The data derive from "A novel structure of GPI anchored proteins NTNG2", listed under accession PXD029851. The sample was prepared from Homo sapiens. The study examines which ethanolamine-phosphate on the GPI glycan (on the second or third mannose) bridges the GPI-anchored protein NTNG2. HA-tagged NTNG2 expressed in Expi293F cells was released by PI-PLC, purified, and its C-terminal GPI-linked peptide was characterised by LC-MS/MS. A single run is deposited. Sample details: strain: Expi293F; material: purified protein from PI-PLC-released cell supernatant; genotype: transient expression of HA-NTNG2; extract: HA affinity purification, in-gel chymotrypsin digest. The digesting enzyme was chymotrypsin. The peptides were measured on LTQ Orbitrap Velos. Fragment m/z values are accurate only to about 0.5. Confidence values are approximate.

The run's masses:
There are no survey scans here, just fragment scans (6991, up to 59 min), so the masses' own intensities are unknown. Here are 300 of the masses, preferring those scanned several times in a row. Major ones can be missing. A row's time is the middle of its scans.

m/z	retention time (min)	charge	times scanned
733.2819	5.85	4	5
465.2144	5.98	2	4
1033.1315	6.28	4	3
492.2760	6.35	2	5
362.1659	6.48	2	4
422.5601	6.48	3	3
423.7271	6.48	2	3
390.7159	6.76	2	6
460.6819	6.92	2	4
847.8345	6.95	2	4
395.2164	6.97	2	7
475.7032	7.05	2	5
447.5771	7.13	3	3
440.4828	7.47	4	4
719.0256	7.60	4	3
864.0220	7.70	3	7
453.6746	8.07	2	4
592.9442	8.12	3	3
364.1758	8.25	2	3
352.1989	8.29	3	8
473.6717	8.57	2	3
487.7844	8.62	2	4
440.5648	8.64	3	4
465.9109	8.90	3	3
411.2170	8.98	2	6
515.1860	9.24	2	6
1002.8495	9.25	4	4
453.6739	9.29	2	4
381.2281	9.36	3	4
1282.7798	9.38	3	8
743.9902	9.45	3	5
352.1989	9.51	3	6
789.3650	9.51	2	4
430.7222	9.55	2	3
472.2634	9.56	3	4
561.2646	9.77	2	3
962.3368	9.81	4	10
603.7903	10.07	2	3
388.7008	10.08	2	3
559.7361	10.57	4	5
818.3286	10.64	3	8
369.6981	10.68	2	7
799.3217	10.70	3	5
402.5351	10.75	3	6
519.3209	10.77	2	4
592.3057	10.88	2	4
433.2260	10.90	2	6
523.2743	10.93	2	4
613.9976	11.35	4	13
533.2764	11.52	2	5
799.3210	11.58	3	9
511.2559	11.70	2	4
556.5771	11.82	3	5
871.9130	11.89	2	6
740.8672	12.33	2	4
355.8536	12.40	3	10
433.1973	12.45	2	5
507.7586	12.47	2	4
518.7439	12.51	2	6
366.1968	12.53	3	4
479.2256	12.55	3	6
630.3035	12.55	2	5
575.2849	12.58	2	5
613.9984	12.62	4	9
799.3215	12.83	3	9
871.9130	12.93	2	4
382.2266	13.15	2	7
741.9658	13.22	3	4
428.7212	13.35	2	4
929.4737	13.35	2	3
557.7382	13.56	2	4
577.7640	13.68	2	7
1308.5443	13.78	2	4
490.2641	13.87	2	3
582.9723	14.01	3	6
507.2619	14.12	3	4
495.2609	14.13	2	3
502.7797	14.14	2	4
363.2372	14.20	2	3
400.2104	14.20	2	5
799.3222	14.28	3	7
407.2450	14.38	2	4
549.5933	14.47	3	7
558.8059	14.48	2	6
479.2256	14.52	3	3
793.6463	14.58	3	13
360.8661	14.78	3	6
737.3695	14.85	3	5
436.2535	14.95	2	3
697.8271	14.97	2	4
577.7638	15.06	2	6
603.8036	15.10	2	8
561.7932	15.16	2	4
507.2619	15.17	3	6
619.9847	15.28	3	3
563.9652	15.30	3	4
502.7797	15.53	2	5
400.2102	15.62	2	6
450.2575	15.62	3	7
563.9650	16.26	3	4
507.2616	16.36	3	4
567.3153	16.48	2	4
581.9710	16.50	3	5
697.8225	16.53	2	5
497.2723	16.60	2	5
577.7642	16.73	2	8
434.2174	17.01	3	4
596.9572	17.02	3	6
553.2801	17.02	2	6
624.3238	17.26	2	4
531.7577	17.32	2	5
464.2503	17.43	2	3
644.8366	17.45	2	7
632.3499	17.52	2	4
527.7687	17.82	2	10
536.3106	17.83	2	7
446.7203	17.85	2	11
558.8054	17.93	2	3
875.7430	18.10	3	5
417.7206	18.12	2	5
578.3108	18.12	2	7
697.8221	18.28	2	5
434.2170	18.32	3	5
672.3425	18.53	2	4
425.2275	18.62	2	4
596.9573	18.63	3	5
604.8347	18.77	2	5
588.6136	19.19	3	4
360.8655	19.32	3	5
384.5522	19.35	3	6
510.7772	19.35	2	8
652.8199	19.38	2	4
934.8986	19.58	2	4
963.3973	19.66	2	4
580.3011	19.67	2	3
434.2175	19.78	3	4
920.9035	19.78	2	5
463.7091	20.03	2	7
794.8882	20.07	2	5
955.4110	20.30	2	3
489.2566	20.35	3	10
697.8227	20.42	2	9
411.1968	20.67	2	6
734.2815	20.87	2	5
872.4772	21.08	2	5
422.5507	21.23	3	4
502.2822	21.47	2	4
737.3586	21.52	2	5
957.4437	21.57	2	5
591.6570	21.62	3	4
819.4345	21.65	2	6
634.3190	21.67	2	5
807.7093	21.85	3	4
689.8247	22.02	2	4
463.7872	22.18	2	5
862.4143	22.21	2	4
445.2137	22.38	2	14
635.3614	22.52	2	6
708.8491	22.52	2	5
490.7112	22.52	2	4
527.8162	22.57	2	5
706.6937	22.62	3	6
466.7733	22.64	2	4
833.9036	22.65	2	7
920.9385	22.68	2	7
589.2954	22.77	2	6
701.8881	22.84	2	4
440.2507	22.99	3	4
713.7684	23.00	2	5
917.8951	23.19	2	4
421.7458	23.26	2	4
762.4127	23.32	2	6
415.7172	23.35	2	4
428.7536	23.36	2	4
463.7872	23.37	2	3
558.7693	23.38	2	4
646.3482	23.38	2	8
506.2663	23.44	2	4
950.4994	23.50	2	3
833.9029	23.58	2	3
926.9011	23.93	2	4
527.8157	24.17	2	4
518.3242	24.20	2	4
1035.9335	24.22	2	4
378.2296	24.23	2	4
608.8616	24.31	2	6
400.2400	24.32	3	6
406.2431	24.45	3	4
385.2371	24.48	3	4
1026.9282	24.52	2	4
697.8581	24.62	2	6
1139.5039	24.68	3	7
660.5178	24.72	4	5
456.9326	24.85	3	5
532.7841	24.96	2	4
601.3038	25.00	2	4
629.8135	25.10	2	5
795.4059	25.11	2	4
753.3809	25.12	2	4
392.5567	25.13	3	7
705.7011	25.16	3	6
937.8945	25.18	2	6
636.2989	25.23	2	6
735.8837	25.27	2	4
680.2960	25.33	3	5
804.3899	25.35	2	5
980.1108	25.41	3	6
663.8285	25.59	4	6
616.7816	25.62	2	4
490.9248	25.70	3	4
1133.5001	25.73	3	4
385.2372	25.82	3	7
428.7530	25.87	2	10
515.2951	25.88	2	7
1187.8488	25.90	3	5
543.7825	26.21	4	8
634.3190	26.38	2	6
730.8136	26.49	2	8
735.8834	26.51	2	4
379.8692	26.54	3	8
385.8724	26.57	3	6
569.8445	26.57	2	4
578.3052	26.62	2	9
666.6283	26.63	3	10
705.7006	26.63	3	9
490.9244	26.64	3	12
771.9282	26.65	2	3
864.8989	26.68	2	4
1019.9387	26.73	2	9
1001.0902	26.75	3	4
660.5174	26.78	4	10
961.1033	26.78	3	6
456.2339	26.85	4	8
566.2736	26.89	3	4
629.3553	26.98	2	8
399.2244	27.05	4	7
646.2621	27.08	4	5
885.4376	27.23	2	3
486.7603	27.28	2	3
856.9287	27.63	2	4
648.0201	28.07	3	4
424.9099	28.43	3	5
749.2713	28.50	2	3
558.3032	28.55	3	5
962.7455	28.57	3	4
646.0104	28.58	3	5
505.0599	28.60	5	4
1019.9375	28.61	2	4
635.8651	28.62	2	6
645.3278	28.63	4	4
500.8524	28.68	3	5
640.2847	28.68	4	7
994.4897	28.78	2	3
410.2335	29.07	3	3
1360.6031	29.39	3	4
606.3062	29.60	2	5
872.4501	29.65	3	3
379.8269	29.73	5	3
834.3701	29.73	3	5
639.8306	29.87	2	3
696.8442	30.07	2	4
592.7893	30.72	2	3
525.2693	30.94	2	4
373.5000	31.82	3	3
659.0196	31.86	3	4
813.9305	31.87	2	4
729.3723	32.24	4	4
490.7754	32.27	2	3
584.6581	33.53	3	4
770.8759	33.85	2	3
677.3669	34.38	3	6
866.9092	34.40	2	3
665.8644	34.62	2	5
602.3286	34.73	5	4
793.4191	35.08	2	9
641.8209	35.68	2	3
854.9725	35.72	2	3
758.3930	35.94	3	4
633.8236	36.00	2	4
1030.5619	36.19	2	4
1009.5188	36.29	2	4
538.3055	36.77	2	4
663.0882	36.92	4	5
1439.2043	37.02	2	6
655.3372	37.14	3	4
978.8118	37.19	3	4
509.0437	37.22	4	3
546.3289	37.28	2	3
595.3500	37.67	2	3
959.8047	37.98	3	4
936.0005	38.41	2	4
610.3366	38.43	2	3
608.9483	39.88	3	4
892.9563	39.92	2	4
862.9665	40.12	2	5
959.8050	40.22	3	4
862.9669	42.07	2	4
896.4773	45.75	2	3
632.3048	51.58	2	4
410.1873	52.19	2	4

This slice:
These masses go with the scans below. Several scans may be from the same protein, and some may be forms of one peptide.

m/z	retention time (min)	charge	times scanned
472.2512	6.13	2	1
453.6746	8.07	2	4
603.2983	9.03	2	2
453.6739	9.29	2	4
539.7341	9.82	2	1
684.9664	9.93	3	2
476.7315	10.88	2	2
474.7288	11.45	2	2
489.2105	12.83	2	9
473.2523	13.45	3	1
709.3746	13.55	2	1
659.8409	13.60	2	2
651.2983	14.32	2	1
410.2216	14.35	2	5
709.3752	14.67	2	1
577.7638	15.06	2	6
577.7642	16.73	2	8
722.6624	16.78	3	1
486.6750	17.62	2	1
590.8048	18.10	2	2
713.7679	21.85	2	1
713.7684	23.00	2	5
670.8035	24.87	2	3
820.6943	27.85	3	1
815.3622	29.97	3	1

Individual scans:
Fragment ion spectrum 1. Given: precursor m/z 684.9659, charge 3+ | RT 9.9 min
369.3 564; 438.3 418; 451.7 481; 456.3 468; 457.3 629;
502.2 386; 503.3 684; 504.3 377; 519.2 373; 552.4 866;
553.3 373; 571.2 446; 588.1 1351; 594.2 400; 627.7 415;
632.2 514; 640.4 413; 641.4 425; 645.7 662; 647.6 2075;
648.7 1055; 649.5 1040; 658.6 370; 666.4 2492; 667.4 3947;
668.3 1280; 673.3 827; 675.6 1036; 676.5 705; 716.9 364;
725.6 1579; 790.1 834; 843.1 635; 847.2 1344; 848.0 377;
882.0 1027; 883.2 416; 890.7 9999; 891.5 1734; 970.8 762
Annotated peaks: y3 +PPR 369.3 | y8 2+ 451.7 | y10 2+ +SN 552.4 | y11 2+ +A 588.1 | y13 2+ +C(cam)D 725.6 | y14 2+ +E 790.1 | y15 2+ +N 847.2 | y16 2+ +S 890.7 | y17 3+ +C(cam) 647.6 | b9 2+ 519.2 | b15 2+ 843.1 | y6-NH3 or b12-H2O 2+ 673.3
Best hit: LC(cam)SNEC(cam)DASNPDLAHPPR
ID confidence: confident
Source protein: Netrin-G2 (NTNG2, Q96CW9)

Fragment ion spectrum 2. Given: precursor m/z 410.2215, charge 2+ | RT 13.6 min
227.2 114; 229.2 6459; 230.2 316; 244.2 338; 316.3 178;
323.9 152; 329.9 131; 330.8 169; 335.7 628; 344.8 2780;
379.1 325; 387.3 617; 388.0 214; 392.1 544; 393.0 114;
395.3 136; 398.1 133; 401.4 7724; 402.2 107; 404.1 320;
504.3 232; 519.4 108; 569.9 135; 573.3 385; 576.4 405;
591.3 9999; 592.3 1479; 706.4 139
Annotated peaks: y2 +PL 229.2 | y5 +YPS 576.4 | b2 +SR 244.2 | b4 +YP 504.3 | b5 +S 591.3 | b6 2+ +P 344.8 | b5-H2O 573.3 | precursor-H2O 2+ 401.4 | b5 M+1 592.3
Best hit: SRYPSPL
ID confidence: confident
Source protein: Netrin-G2 (NTNG2, Q96CW9)

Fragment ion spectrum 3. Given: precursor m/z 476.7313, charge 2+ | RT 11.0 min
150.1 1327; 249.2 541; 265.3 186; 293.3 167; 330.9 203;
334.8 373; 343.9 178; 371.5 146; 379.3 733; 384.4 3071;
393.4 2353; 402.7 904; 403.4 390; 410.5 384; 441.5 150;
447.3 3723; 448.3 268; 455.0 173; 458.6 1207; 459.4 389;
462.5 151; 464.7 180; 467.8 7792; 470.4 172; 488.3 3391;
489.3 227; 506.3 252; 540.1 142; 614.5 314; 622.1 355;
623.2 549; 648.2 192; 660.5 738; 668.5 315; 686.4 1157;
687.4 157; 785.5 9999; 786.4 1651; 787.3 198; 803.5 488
Annotated peaks: y1 +M 150.1 | y2 +V 249.2 | y4 +PT 447.3 | y6 +GR 660.5 | y6 2+ 330.9 | b4 506.3 | b7 +PTV 803.5 | y7-H2O 2+ 403.4 | b4-H2O 488.3 | b6-H2O 686.4 | b7-H2O 785.5 | b7-H2O 2+ 393.4 | precursor-H2O 2+ 467.8 | y4 M+1 448.3
Best hit: EYGRPTVM
ID confidence: confident
Source protein: Netrin-G2 (NTNG2, Q96CW9)

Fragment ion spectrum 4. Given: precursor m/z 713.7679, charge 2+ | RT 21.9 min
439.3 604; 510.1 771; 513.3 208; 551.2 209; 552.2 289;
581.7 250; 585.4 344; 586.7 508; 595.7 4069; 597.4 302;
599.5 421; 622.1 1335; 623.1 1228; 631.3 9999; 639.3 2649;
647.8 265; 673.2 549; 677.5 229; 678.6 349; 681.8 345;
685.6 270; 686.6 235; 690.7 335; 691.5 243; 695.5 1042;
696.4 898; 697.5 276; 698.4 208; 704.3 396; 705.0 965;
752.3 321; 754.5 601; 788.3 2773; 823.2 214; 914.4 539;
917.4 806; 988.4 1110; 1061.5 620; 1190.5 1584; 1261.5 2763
Annotated peaks: y4 513.3 | y5 +C(cam) 673.2 | y6 +D 788.3 | y7 +E 917.4 | y8 +A 988.4 | b3 +QFY 439.3 | b5 +AE 639.3 | b7 +DC(cam) 914.4 | b8 +M(ox) 1061.5 | b9 +E 1190.5 | b10 +A 1261.5 | precursor-H2O 2+ 705.0
Best hit: QFYAEDC(cam)M(ox)EAF
ID confidence: confident
Source protein: Netrin-G2 (NTNG2, Q96CW9)

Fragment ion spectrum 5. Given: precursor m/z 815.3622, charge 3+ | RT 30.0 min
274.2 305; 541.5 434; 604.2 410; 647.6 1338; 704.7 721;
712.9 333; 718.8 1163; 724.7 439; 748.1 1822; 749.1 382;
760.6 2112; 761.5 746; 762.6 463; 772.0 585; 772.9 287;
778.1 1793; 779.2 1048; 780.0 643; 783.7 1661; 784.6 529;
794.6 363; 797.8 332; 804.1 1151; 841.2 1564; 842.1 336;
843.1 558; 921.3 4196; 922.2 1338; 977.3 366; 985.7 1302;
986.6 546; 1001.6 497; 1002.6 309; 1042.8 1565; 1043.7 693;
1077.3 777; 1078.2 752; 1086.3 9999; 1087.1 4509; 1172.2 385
Relative to scan 1, the neutral mass is about 391.19 Da heavier. The peaks in common include that scan's b15 2+. Shifted by that mass, divided by the ion's charge: that scan's y8 2+ to 647.6 (y11 2+ here), y10 2+ to 748.1 (y13 2+ here), y11 2+ to 783.7 (y14 2+ here), y13 2+ to 921.3 (y16 2+ here), y14 2+ to 985.7 (y17 2+ here).
Annotated peaks: y9 2+ 541.5 | y11 2+ +PD 647.6 | y12 2+ +N 704.7 | y13 2+ +S 748.1 | y14 2+ +A 783.7 | y15 2+ +D 841.2 | y16 2+ +C(cam) 921.3 | y17 2+ +E 985.7 | y18 2+ +N 1042.8 | y19 2+ +S 1086.3 | y20 3+ +C(cam) 778.1 | b2 +LC(cam) 274.2 | b5 +SNE 604.2 | b15 2+ 843.1 | y19-H2O 3+ or y19-NH3 3+ 718.8 | y6 or b20 3+ 760.6
Best hit: LC(cam)SNEC(cam)DASNPDLAHPPRLMF
ID confidence: confident
Source protein: Netrin-G2 (NTNG2, Q96CW9)

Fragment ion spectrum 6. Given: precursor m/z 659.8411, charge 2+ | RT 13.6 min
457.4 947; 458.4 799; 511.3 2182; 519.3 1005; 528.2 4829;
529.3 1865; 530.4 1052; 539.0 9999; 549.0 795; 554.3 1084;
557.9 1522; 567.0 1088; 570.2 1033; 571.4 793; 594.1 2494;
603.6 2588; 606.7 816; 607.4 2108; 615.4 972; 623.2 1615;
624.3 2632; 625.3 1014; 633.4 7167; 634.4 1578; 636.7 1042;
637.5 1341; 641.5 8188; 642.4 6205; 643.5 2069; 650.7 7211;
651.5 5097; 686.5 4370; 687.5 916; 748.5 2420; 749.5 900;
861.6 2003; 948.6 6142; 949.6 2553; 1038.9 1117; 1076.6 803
Annotated peaks: y4 519.3 | y5 +N 633.4 | y6 +D 748.5 | y7 +L 861.6 | y8 +S 948.6 | y9 +K 1076.6 | y9 2+ 539.0 | y10 2+ +E 603.6 | b4 458.4 | b6 +LD 686.5 | b10 2+ 557.9 | y5-H2O 615.4 | b5-NH3 554.3 | b10-H2O 2+ 549.0 | precursor-H2O 2+ 650.7 | y5 M+1 634.4 | b6 M+1 687.5 | y6 M+1 749.5 | y8 M+1 949.6
Best hit: LEKSLDNGRTW
ID confidence: confident
Source protein: Netrin-G2 (NTNG2, Q96CW9)

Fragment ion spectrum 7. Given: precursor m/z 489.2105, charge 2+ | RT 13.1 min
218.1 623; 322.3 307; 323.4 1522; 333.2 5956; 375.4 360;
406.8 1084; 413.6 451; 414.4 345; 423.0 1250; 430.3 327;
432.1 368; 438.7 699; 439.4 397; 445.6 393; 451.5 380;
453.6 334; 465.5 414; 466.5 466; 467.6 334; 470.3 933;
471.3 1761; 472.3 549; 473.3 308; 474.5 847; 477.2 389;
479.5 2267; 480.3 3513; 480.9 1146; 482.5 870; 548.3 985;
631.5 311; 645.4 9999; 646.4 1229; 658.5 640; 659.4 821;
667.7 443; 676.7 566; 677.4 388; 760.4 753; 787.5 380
Annotated peaks: y2 +RF 322.3 | y4 +PE 548.3 | y5 +P 645.4 | y5 2+ 323.4 | y6 +D 760.4 | b2 +C(cam)G 218.1 | b3 +D 333.2 | b4 +P 430.3 | b7 2+ +PER 406.8 | precursor-H2O 2+ 480.3 | y5 M+1 646.4
Best hit: C(cam)GDPPERF
ID confidence: confident
Source protein: Netrin-G2 (NTNG2, Q96CW9)

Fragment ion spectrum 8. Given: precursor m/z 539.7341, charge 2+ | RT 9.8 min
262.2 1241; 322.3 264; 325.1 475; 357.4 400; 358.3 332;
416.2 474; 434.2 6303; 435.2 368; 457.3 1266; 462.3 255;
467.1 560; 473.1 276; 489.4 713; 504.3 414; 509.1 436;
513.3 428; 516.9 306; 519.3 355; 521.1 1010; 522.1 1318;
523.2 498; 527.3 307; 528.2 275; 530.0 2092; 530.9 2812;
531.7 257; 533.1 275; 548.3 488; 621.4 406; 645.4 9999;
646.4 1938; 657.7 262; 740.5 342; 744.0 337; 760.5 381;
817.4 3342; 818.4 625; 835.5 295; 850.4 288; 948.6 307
Compared with scan 7, this peptide measures about 101.05 Da heavier. Shared peaks include scan 7's y2, y4, y5 and y6. Shifted by that mass, divided by the ion's charge: scan 7's b3 to 434.2 (b4 here), b7 2+ to 457.3 (b8 2+ here).
Annotated peaks: y2 +RF 322.3 | y4 +PE 548.3 | y5 +P 645.4 | y6 +D 760.5 | y7 +G 817.4 | y8 2+ +C(cam) 489.4 | b2 +TC(cam) 262.2 | b4 +GD 434.2 | b8 2+ 457.3 | b4-H2O 416.2 | b5-H2O 513.3 | precursor-H2O 2+ 530.9 | b4 M+1 435.2 | y5 M+1 646.4 | y7 M+1 818.4
Best hit: TC(cam)GDPPERF
ID confidence: confident
Source protein: Netrin-G2 (NTNG2, Q96CW9)

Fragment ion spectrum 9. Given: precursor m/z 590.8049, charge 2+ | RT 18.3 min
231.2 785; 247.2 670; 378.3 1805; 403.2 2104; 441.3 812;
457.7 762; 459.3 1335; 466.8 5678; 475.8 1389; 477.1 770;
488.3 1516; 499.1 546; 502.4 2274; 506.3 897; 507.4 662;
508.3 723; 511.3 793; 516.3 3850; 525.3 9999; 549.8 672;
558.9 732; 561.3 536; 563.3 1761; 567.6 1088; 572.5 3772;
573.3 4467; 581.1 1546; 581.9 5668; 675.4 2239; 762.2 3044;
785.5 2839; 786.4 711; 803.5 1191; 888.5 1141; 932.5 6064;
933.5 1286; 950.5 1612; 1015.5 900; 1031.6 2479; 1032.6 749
Relative to scan 3, the neutral mass is about 228.15 Da heavier. The peaks in common include that scan's b4 and b7. Shifted by that mass: that scan's y1 to 378.3 (y3 here), y4 to 675.4 (y6 here), y6 to 888.5 (y8 here).
Annotated peaks: y2 +VL 231.2 | y3 +M(ox) 378.3 | y6 +PTV 675.4 | y8 +GR 888.5 | b4 506.3 | b7 +PTV 803.5 | b8 +M(ox) 950.5 | b8 2+ 475.8 | b9 2+ +V 525.3 | y4-H2O 459.3 | b4-H2O 488.3 | b7-H2O 785.5 | b8-H2O 932.5 | b9-H2O 1031.6 | precursor-H2O 2+ 581.9
Best hit: EYGRPTVM(ox)VL
ID confidence: confident
Source protein: Netrin-G2 (NTNG2, Q96CW9)

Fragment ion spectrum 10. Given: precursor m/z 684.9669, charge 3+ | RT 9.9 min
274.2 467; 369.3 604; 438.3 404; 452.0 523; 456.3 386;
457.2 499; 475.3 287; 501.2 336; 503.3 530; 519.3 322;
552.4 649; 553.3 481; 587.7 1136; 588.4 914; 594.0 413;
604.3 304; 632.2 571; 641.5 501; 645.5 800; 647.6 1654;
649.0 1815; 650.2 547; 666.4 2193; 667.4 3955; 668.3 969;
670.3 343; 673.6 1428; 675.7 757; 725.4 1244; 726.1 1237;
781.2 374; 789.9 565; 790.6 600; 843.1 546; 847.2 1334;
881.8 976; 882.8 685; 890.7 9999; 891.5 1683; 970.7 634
Same precursor as scan 1 and at about the same time. Shared peaks include scan 1's y3, y10 2+, y11 2+, y13 2+, y14 2+, y15 2+, y16 2+ and y17 3+.
Annotated peaks: y3 +PPR 369.3 | y10 2+ 552.4 | y11 2+ +A 587.7 | y12 2+ +D 645.5 | y13 2+ +C(cam) 725.4 | y14 2+ +E 789.9 | y15 2+ +N 847.2 | y16 2+ +S 890.7 | y17 2+ +C(cam) 970.7 | y17 3+ 647.6 | b2 +LC(cam) 274.2 | b4 +SN 475.3 | b5 +E 604.3 | b9 2+ 519.3 | b15 2+ 843.1 | b4-H2O 457.2 | b12-H2O 2+ or y6-NH3 673.6
Best hit: LC(cam)SNEC(cam)DASNPDLAHPPR
ID confidence: confident
Source protein: Netrin-G2 (NTNG2, Q96CW9)

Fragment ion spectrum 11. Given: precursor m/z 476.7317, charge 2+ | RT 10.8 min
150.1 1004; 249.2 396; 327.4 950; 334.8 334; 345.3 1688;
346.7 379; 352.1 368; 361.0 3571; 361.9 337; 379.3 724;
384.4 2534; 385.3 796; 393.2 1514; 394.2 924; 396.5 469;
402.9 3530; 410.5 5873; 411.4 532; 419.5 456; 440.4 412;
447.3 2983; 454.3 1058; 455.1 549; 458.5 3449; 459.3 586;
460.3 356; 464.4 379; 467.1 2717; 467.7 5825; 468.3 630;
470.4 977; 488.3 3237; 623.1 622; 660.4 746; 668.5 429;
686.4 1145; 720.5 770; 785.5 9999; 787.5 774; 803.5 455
The same precursor as scan 3 and at about the same time. Shared peaks include that scan's b7, y1, y2, y4 and y6.
Annotated peaks: y1 +M 150.1 | y2 +V 249.2 | y4 +PT 447.3 | y6 +GR 660.4 | b7 803.5 | b4-H2O 488.3 | b6-H2O 686.4 | b7-H2O 785.5 | precursor-H2O 2+ 467.7
Best hit: EYGRPTVM
ID confidence: confident
Source protein: Netrin-G2 (NTNG2, Q96CW9)

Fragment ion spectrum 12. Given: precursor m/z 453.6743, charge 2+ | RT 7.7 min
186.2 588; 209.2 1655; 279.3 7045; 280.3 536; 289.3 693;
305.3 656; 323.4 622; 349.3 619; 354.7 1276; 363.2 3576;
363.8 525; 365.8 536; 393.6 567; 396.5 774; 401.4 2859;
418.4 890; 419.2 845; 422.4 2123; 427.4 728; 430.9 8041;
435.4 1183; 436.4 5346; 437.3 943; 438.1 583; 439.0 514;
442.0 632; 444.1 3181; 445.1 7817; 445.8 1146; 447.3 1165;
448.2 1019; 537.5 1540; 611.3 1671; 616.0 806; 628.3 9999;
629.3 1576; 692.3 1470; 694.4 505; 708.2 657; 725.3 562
Annotated peaks: y2 +PY 279.3 | b5 628.3 | b6 +P 725.3 | b6 2+ 363.2 | b5-NH3 611.3 | b6-NH3 708.2 | precursor-H2O 2+ 445.1 | b5 M+1 629.3
Best hit: C(cam)SHENPY
ID confidence: probable
Source protein: Netrin-G2 (NTNG2, Q96CW9)

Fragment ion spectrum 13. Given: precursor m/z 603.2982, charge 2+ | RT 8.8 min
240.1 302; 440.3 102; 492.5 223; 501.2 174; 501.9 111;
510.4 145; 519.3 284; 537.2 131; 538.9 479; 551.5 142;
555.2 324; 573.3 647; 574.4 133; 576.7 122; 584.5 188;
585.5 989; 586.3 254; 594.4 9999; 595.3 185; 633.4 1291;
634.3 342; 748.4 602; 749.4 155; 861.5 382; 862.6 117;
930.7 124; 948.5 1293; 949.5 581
Against scan 6, the neutral mass is about 113.09 Da lighter. Recurring here: that scan's y4, y5, y6, y7, y8 and y9 2+. Moved by the same mass: that scan's b6 to 573.3 (b5 here).
Annotated peaks: y4 519.3 | y5 +N 633.4 | y6 +D 748.4 | y7 +L 861.5 | y8 +S 948.5 | y9 2+ +K 538.9 | b5 573.3 | b2-H2O 240.1 | b4-H2O 440.3 | b5-H2O 555.2 | precursor-H2O 2+ 594.4 | b5 M+1 574.4 | y5 M+1 634.3 | y6 M+1 749.4 | y7 M+1 862.6 | y8 M+1 949.5
Best hit: EKSLDNGRTW
ID confidence: confident
Source protein: Netrin-G2 (NTNG2, Q96CW9)

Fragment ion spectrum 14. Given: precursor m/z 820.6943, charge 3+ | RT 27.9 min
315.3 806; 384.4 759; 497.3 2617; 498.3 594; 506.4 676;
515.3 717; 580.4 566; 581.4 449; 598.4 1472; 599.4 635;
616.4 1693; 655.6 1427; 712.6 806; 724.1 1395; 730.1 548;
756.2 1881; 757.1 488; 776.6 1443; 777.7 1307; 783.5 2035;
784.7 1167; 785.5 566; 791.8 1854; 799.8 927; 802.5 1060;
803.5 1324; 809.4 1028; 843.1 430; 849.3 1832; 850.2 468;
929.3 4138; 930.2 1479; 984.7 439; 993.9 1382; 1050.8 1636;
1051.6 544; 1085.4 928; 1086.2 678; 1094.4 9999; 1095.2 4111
Relative to scan 5, the neutral mass is about 16.00 Da heavier. Recurring here: that scan's b15 2+. Shifted by that mass, divided by the ion's charge: scan 5's y11 2+ to 655.6, y12 2+ to 712.6, y13 2+ to 756.2, y14 2+ to 791.8, y15 2+ to 849.3.
Annotated peaks: y6 776.6 | y11 2+ 655.6 | y12 2+ +N 712.6 | y13 2+ +S 756.2 | y14 2+ +A 791.8 | y15 2+ +D 849.3 | y16 2+ +C(cam) 929.3 | y17 2+ +E 993.9 | y18 2+ +N 1050.8 | y19 2+ +S 1094.4 | b15 2+ 843.1
Best hit: LC(cam)SNEC(cam)DASNPDLAHPPRLM(ox)F
ID confidence: probable
Source protein: Netrin-G2 (NTNG2, Q96CW9)

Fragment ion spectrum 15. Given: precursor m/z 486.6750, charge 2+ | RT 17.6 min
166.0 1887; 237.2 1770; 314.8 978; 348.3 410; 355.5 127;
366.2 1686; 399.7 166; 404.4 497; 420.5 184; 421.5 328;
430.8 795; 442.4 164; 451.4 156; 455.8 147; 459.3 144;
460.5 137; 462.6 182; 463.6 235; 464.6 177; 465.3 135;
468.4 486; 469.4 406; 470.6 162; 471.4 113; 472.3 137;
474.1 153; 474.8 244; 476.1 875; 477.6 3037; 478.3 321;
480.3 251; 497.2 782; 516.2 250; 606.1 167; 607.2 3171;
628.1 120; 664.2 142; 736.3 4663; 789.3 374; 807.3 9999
Against scan 4, this peptide measures about 454.19 Da lighter. Shifted by that mass: scan 4's b8 to 607.2 (b5 here), b9 to 736.3 (b6 here), b10 to 807.3 (b7 here).
Annotated peaks: y1 +F 166.0 | y2 +A 237.2 | y3 +E 366.2 | y4 +M 497.2 | b4 476.1 | b5 +M 607.2 | b6 +E 736.3 | b7 +A 807.3 | y3-H2O 348.3 | b7-H2O 789.3 | precursor-H2O 2+ 477.6
Best hit: AEDC(cam)MEAF
ID confidence: confident
Source protein: Netrin-G2 (NTNG2, Q96CW9)

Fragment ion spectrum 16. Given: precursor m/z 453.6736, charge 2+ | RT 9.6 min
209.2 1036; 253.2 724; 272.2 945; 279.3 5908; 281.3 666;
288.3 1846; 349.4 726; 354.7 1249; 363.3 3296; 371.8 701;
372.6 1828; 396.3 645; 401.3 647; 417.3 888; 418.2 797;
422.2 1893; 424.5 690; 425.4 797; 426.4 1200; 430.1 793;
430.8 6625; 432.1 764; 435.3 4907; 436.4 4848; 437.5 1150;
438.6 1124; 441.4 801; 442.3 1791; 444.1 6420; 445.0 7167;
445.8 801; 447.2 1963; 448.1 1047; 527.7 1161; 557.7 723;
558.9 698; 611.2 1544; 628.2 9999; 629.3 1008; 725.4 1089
Annotated peaks: no assignments
Best hit: unknown

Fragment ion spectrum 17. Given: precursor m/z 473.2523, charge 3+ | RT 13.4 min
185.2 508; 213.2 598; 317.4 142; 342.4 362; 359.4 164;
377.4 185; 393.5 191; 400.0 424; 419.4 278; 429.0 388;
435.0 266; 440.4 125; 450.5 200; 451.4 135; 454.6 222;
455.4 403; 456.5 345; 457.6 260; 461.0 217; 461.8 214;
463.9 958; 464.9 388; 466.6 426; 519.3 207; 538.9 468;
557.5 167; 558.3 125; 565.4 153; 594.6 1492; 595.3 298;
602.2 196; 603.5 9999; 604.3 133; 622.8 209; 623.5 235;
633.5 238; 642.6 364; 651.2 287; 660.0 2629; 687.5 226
Against scan 6, the neutral mass is about 99.07 Da heavier. Recurring here: that scan's y4, y5, y9 2+ and y10 2+.
Annotated peaks: y4 519.3 | y5 +N 633.5 | y9 2+ 538.9 | y10 2+ +E 603.5 | y11 2+ +L 660.0 | b2 +VL 213.2 | b3 +E 342.4 | y10-H2O 2+ 594.6
Best hit: VLEKSLDNGRTW
ID confidence: confident
Source protein: Netrin-G2 (NTNG2, Q96CW9)

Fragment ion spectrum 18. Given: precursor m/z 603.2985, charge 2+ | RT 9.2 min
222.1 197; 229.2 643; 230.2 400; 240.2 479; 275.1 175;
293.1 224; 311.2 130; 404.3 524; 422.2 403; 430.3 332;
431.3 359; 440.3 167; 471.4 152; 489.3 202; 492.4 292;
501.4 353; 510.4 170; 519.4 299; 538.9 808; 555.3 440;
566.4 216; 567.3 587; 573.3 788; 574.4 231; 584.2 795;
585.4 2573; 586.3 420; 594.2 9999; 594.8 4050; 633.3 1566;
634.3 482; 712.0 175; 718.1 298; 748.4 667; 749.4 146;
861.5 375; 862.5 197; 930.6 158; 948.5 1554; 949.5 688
Same precursor as scan 13 and at about the same time. Shared peaks include that scan's b5, y4, y5, y6, y7, y8 and y9 2+.
Annotated peaks: y4 519.4 | y5 +N 633.3 | y6 +D 748.4 | y7 +L 861.5 | y7 2+ 431.3 | y8 +S 948.5 | y9 2+ +K 538.9 | b5 573.3 | b2-H2O 240.2 | b4-H2O 440.3 | b5-H2O 555.3 | a4 430.3 | precursor-H2O 2+ 594.2 | b5 M+1 574.4 | y5 M+1 634.3 | y6 M+1 749.4 | y7 M+1 862.5 | y8 M+1 949.5
Best hit: EKSLDNGRTW
ID confidence: confident
Source protein: Netrin-G2 (NTNG2, Q96CW9)

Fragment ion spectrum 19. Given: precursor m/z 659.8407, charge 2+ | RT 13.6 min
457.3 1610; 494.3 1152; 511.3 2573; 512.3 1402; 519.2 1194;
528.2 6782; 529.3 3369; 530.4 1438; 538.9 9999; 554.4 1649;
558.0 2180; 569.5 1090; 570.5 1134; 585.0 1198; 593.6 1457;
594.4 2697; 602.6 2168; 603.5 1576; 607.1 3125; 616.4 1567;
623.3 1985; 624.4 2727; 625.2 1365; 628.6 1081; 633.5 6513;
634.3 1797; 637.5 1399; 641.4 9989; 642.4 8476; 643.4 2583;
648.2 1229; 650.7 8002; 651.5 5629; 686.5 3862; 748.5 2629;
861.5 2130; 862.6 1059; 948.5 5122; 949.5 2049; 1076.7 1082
The same precursor as scan 6 and at about the same time. The peaks in common include scan 6's b6, b10 2+, y5, y6, y7, y8, y9 and y9 2+.
Annotated peaks: y5 633.5 | y6 +D 748.5 | y7 +L 861.5 | y8 +S 948.5 | y9 +K 1076.7 | y9 2+ 538.9 | b6 686.5 | b10 2+ 558.0 | y5-NH3 616.4 | b5-NH3 554.4 | precursor-H2O 2+ 650.7 | y5 M+1 634.3 | y7 M+1 862.6 | y8 M+1 949.5
Best hit: LEKSLDNGRTW
ID confidence: confident
Source protein: Netrin-G2 (NTNG2, Q96CW9)

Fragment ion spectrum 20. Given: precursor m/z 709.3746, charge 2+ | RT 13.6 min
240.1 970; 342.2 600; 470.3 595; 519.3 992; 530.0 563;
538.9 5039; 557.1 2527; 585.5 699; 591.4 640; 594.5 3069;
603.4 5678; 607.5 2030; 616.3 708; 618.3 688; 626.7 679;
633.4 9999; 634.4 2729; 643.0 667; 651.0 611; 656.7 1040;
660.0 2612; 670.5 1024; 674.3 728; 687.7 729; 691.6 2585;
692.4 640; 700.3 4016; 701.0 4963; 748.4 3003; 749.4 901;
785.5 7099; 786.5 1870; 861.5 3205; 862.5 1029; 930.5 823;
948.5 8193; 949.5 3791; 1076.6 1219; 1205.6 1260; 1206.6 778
Same neutral mass as scan 17, in a different charge state and at about the same time. The peaks in common include scan 17's b3, y4, y5, y9 2+, y10 2+ and y11 2+.
Annotated peaks: y4 519.3 | y5 +N 633.4 | y6 +D 748.4 | y7 +L 861.5 | y8 +S 948.5 | y9 +K 1076.6 | y9 2+ 538.9 | y10 +E 1205.6 | y10 2+ 603.4 | y11 2+ +L 660.0 | b3 +VLE 342.2 | b4 +K 470.3 | b6 +SL 670.5 | b7 +D 785.5 | b10 2+ +NGR 557.1 | b11 2+ +T 607.5 | y5-NH3 616.3 | y8-H2O 930.5 | y9-H2O 2+ 530.0 | y10-H2O 2+ 594.5 | y11-H2O 2+ 651.0 | precursor-H2O 2+ 700.3 | y5 M+1 634.4 | y6 M+1 749.4 | b7 M+1 786.5 | y7 M+1 862.5 | y8 M+1 949.5 | y10 M+1 1206.6
Best hit: VLEKSLDNGRTW
ID confidence: confident
Source protein: Netrin-G2 (NTNG2, Q96CW9)

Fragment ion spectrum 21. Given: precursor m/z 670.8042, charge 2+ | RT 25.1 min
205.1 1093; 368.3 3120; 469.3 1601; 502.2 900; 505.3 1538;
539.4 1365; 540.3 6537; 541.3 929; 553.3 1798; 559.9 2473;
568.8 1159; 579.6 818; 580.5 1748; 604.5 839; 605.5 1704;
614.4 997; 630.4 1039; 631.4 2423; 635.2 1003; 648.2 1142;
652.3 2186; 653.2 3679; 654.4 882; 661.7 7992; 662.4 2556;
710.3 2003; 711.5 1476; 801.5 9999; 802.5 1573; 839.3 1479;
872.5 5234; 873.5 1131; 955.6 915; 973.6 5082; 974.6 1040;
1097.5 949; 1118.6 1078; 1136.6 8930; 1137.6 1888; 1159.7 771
Annotated peaks: y1 +W 205.1 | y2 +Y 368.3 | y3 +T 469.3 | y4 +A 540.3 | y5 +L 653.2 | y6 +G 710.3 | y7 +E 839.3 | y9 +EE 1097.5 | b4 502.2 | b5 +E 631.4 | b7 +GL 801.5 | b8 +A 872.5 | b9 +T 973.6 | b10 +Y 1136.6 | b10 2+ 568.8 | y10-H2O 2+ 604.5 | b5-NH3 614.4 | b10-H2O 1118.6 | precursor-H2O 2+ 661.7 | y4 M+1 541.3 | y5 M+1 654.4 | b7 M+1 802.5 | b8 M+1 873.5 | b9 M+1 974.6 | b10 M+1 1137.6
Best hit: DKEEEGLATYW
ID confidence: confident
Source protein: Netrin-G2 (NTNG2, Q96CW9)

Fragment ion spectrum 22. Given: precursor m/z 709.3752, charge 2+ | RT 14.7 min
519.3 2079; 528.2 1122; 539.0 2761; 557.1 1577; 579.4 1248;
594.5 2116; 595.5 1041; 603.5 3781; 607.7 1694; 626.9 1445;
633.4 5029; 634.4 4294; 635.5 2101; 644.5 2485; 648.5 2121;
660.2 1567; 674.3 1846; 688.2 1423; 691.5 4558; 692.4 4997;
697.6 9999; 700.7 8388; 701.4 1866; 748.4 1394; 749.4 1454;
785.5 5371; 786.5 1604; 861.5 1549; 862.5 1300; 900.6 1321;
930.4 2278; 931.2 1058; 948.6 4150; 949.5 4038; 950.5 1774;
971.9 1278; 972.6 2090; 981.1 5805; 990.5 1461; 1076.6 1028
Same neutral mass as scan 17, at another charge. Recurring here: that scan's y4, y5, y9 2+ and y10 2+.
Annotated peaks: y4 519.3 | y5 +N 633.4 | y6 +D 748.4 | y7 +L 861.5 | y8 +S 948.6 | y9 +K 1076.6 | y9 2+ 539.0 | y10 2+ +E 603.5 | b7 785.5 | precursor-H2O 2+ 700.7 | b7 M+1 786.5
Best hit: VLEKSLDNGRTW
ID confidence: confident
Source protein: Netrin-G2 (NTNG2, Q96CW9)

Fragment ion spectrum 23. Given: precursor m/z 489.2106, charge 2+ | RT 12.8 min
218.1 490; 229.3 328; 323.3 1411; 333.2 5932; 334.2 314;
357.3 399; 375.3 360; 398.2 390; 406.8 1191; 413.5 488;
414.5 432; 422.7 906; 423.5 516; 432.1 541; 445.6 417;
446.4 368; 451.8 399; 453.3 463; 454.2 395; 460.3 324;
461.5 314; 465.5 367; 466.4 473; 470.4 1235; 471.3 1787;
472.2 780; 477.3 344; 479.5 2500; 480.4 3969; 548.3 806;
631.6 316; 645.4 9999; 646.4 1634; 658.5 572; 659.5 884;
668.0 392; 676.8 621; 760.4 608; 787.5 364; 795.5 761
Same precursor as scan 7 and at about the same time. Recurring here: scan 7's b2, b3, b7 2+, y4, y5, y5 2+ and y6.
Annotated peaks: y4 548.3 | y5 +P 645.4 | y5 2+ 323.3 | y6 +D 760.4 | b2 +C(cam)G 218.1 | b3 +D 333.2 | b7 2+ 406.8 | precursor-H2O 2+ 480.4 | y5 M+1 646.4
Best hit: C(cam)GDPPERF
ID confidence: confident
Source protein: Netrin-G2 (NTNG2, Q96CW9)

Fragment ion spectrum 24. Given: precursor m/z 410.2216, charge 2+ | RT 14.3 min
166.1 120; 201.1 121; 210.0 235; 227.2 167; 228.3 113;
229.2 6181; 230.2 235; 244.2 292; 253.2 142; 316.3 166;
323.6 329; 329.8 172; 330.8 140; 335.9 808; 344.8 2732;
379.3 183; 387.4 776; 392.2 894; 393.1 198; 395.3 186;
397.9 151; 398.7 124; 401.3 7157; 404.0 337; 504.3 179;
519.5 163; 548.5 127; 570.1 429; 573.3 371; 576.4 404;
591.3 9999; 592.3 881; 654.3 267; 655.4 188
The same precursor as scan 2. Recurring here: that scan's b2, b5, b6 2+, y2 and y5.
Annotated peaks: y2 +PL 229.2 | y5 +YPS 576.4 | b2 +SR 244.2 | b5 +YPS 591.3 | b6 2+ +P 344.8 | b5-H2O 573.3 | b6-H2O 2+ 335.9 | precursor-H2O 2+ 401.3 | b5 M+1 592.3
Best hit: SRYPSPL
ID confidence: confident
Source protein: Netrin-G2 (NTNG2, Q96CW9)

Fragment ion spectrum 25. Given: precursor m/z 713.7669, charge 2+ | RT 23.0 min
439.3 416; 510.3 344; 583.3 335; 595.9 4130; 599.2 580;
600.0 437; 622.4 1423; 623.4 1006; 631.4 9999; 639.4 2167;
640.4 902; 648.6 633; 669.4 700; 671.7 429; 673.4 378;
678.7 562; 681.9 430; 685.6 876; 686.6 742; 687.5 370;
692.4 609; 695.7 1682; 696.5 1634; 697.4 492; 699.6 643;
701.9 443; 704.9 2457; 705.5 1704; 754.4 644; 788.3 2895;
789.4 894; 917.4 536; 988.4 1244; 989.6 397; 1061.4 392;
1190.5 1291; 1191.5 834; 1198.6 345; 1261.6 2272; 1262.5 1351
Same precursor as scan 4. The peaks in common include scan 4's b5, b8, b9, b10, y5, y6, y7 and y8.
Annotated peaks: y5 673.4 | y6 +D 788.3 | y7 +E 917.4 | y8 +A 988.4 | b3 +QFY 439.3 | b4 +A 510.3 | b5 +E 639.4 | b6 +D 754.4 | b8 +C(cam)M(ox) 1061.4 | b9 +E 1190.5 | b10 +A 1261.6 | precursor-H2O 2+ 704.9 | b5 M+1 640.4 | y6 M+1 789.4 | y8 M+1 989.6 | b9 M+1 1191.5 | b10 M+1 1262.5
Best hit: QFYAEDC(cam)M(ox)EAF
ID confidence: confident
Source protein: Netrin-G2 (NTNG2, Q96CW9)

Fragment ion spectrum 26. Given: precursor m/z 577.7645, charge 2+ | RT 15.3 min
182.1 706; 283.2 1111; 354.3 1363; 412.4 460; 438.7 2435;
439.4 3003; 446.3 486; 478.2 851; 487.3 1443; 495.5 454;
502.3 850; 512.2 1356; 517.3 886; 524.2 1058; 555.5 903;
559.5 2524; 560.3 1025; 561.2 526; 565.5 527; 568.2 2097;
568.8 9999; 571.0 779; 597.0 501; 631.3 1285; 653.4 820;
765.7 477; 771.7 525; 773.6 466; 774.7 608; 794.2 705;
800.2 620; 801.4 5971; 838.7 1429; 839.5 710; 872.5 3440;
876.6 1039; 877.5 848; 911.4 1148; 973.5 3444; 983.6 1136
Against scan 21, the neutral mass is about 186.08 Da lighter. The peaks in common include scan 21's b4, b5, b7, b8 and b9. Moved by the same mass: scan 21's y2 to 182.1 (y1 here), y3 to 283.2 (y2 here), y4 to 354.3 (y3 here), y6 to 524.2 (y5 here), y7 to 653.4 (y6 here).
Annotated peaks: y1 +Y 182.1 | y2 +T 283.2 | y3 +A 354.3 | y5 +GL 524.2 | y6 +E 653.4 | y8 +EE 911.4 | b4 502.3 | b5 +E 631.3 | b7 +GL 801.4 | b8 +A 872.5 | b9 +T 973.5 | b9 2+ 487.3 | precursor-H2O 2+ 568.8
Best hit: DKEEEGLATY
ID confidence: confident
Source protein: Netrin-G2 (NTNG2, Q96CW9)

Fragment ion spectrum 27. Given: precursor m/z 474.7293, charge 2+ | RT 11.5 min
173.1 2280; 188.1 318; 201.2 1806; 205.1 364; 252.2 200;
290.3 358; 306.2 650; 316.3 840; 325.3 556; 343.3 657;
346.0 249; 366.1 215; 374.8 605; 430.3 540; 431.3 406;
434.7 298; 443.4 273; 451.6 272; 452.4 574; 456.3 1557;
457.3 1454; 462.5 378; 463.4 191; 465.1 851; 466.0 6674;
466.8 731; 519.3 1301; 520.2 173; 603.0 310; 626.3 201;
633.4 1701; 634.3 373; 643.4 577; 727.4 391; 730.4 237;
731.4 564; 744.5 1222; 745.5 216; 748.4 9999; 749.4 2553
Relative to scan 13, this peptide measures about 257.14 Da lighter. Recurring here: that scan's y4, y5 and y6. Moved by the same mass: scan 13's b5 to 316.3 (b3 here).
Annotated peaks: y1 +W 205.1 | y2 +T 306.2 | y4 +GR 519.3 | y5 +N 633.4 | y6 +D 748.4 | y6 2+ 374.8 | b2 +SL 201.2 | b3 +D 316.3 | b4 +N 430.3 | b6 +GR 643.4 | b7 +T 744.5 | y6-H2O 730.4 | y6-NH3 731.4 | b6-NH3 626.3 | b7-NH3 727.4 | a2 173.1 | precursor-H2O 2+ 466.0 | y4 M+1 520.2 | y5 M+1 634.3 | b7 M+1 745.5 | y6 M+1 749.4
Best hit: SLDNGRTW
ID confidence: confident
Source protein: Netrin-G2 (NTNG2, Q96CW9)

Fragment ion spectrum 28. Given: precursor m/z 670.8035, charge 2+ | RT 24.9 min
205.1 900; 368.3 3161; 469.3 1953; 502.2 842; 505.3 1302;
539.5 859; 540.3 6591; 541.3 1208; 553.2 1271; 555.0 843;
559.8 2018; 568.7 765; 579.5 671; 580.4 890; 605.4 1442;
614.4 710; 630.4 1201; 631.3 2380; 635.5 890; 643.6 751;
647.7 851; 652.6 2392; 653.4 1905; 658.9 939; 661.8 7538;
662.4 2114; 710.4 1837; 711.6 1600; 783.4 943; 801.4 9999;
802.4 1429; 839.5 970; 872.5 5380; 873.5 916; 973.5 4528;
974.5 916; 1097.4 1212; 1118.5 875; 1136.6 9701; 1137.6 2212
The same precursor as scan 21 and at about the same time. The peaks in common include that scan's b10 2+, y1, y2, y3, y4, y5, y6 and y7.
Annotated peaks: y1 +W 205.1 | y2 +Y 368.3 | y3 +T 469.3 | y4 +A 540.3 | y5 +L 653.4 | y6 +G 710.4 | y7 +E 839.5 | b4 502.2 | b5 +E 631.3 | b7 +GL 801.4 | b8 +A 872.5 | b9 +T 973.5 | b10 +Y 1136.6 | b10 2+ 568.7 | b5-NH3 614.4 | b7-H2O 783.4 | b10-H2O 1118.5 | precursor-H2O 2+ 661.8 | y4 M+1 541.3 | b7 M+1 802.4 | b8 M+1 873.5 | b9 M+1 974.5 | b10 M+1 1137.6
Best hit: DKEEEGLATYW
ID confidence: confident
Source protein: Netrin-G2 (NTNG2, Q96CW9)

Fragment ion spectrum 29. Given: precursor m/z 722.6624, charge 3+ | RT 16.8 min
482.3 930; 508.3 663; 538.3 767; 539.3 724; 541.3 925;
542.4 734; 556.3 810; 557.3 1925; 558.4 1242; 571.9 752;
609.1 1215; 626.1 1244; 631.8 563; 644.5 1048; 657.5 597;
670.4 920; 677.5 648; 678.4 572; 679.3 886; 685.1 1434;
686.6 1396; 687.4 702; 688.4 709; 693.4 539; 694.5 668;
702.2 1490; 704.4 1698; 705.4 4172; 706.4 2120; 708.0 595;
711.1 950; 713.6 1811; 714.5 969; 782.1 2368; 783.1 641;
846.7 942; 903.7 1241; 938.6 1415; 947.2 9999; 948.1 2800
Relative to scan 10, the neutral mass is about 113.09 Da heavier. Moved by the same mass, divided by the ion's charge: that scan's y3 to 482.3 (y4 here), y10 2+ to 609.1 (y11 2+ here), y11 2+ to 644.5 (y12 2+ here), y12 2+ to 702.2 (y13 2+ here), y13 2+ to 782.1 (y14 2+ here).
Annotated peaks: y4 482.3 | y9 2+ 508.3 | y11 2+ +SN 609.1 | y12 2+ +A 644.5 | y13 2+ +D 702.2 | y14 2+ +C(cam) 782.1 | y15 2+ +E 846.7 | y16 2+ +N 903.7 | y17 2+ +S 947.2 | y17 3+ 631.8 | y18 3+ +C(cam) 685.1
Best hit: LC(cam)SNEC(cam)DASNPDLAHPPRL
ID confidence: confident
Source protein: Netrin-G2 (NTNG2, Q96CW9)

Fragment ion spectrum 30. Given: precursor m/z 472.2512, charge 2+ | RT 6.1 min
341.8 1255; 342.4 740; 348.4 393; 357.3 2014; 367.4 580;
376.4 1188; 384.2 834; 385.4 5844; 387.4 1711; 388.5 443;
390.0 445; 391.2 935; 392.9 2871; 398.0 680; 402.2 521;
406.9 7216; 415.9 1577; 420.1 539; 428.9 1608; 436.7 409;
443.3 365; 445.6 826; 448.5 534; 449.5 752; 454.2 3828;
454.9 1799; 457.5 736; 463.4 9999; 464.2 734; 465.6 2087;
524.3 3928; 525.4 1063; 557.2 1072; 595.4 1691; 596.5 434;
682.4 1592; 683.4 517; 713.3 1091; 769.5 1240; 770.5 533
Annotated peaks: y3 +RVL 387.4 | y4 +H 524.3 | y5 +A 595.4 | y6 +S 682.4 | y6 2+ 341.8 | y7 +S 769.5 | y7 2+ 385.4 | y8 2+ +S 428.9 | b6 557.2 | b7 +R 713.3 | b7 2+ 357.3 | b8 2+ +V 406.9 | b5-H2O 402.2 | precursor-H2O 2+ 463.4 | y3 M+1 388.5 | y4 M+1 525.4 | y5 M+1 596.5 | y6 M+1 683.4 | y7 M+1 770.5
Best hit: SSSSAHRVL
ID confidence: confident
Source protein: Netrin-G2 (NTNG2, Q96CW9)

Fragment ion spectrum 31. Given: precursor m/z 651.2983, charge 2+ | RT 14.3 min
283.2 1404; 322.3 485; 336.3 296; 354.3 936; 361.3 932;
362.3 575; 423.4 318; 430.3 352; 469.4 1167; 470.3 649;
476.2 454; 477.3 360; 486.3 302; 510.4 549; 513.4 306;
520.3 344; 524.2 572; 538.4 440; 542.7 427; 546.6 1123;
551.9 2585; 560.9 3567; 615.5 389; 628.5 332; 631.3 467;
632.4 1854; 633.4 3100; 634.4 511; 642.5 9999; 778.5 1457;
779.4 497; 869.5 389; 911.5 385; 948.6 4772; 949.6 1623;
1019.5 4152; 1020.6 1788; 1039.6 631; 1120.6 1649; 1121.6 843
Relative to scan 26, the neutral mass is about 147.07 Da heavier. The peaks in common include scan 26's y2, y3, y5 and y8. Moved by the same mass, divided by the ion's charge: scan 26's b5 to 778.5 (b6 here), b7 to 948.6 (b8 here), b8 to 1019.5 (b9 here), b9 to 1120.6 (b10 here), b9 2+ to 560.9 (b10 2+ here).
Annotated peaks: y2 +TY 283.2 | y3 +A 354.3 | y5 +GL 524.2 | y8 +EEE 911.5 | y9 +K 1039.6 | b4 520.3 | b6 +EE 778.5 | b8 +GL 948.6 | b9 +A 1019.5 | b9 2+ 510.4 | b10 +T 1120.6 | b10 2+ 560.9 | y3-H2O 336.3 | b5-H2O 631.3 | b5-NH3 632.4 | b10-H2O 2+ 551.9 | precursor-H2O 2+ 642.5 | b6 M+1 779.4 | b8 M+1 949.6 | b9 M+1 1020.6 | b10 M+1 1121.6
Best hit: FDKEEEGLATY
ID confidence: confident
Source protein: Netrin-G2 (NTNG2, Q96CW9)

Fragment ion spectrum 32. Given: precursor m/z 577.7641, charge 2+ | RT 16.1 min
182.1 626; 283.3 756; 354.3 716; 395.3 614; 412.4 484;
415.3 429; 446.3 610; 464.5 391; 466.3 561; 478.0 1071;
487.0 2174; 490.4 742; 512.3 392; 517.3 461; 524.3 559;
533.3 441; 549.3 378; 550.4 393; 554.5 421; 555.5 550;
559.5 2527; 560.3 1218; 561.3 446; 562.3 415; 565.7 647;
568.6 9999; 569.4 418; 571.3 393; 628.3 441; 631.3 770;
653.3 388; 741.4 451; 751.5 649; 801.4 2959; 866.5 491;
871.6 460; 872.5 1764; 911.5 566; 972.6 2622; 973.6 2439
The same precursor as scan 26. Shared peaks include that scan's b7, b8, y1, y2, y3, y5, y6 and y8.
Annotated peaks: y1 +Y 182.1 | y2 +T 283.3 | y3 +A 354.3 | y5 +GL 524.3 | y6 +E 653.3 | y8 +EE 911.5 | b5 631.3 | b7 +GL 801.4 | b8 +A 872.5 | precursor-H2O 2+ 568.6
Best hit: DKEEEGLATY
ID confidence: confident
Source protein: Netrin-G2 (NTNG2, Q96CW9)

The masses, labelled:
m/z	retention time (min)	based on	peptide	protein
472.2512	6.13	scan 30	SSSSAHRVL	NTNG2
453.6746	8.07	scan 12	C(cam)SHENPY	NTNG2
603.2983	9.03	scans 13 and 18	EKSLDNGRTW	NTNG2
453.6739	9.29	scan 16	no label	-
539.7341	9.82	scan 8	TC(cam)GDPPERF	NTNG2
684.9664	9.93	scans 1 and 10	LC(cam)SNEC(cam)DASNPDLAHPPR	NTNG2
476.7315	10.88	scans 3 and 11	EYGRPTVM	NTNG2
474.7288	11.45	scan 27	SLDNGRTW	NTNG2
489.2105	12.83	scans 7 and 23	C(cam)GDPPERF	NTNG2
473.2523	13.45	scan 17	VLEKSLDNGRTW	NTNG2
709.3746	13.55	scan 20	VLEKSLDNGRTW	NTNG2
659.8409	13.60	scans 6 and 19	LEKSLDNGRTW	NTNG2
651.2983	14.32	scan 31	FDKEEEGLATY	NTNG2
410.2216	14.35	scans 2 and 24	SRYPSPL	NTNG2
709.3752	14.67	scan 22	VLEKSLDNGRTW	NTNG2
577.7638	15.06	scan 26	DKEEEGLATY	NTNG2
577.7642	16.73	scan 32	DKEEEGLATY	NTNG2
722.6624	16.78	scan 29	LC(cam)SNEC(cam)DASNPDLAHPPRL	NTNG2
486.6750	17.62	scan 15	AEDC(cam)MEAF	NTNG2
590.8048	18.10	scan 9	EYGRPTVM(ox)VL	NTNG2
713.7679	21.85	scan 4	QFYAEDC(cam)M(ox)EAF	NTNG2
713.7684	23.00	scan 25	QFYAEDC(cam)M(ox)EAF	NTNG2
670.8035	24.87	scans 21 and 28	DKEEEGLATYW	NTNG2
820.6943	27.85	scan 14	LC(cam)SNEC(cam)DASNPDLAHPPRLM(ox)F	NTNG2
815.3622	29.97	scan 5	LC(cam)SNEC(cam)DASNPDLAHPPRLMF	NTNG2

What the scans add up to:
- Scans 1, 2, 3, 4, 5, 6, 7, 8, 9, 10, 11, 12, 13, 14, 15, 17, 18, 19, 20, 21, 22, 23, 24, 25, 26, 27, 28, 29, 30, 31 and 32: 19 peptides of Netrin-G2 (NTNG2, Q96CW9). These scans cover residues 60-107, 113-119, 142-161, 165-175 and 186-194 of its 530 residues.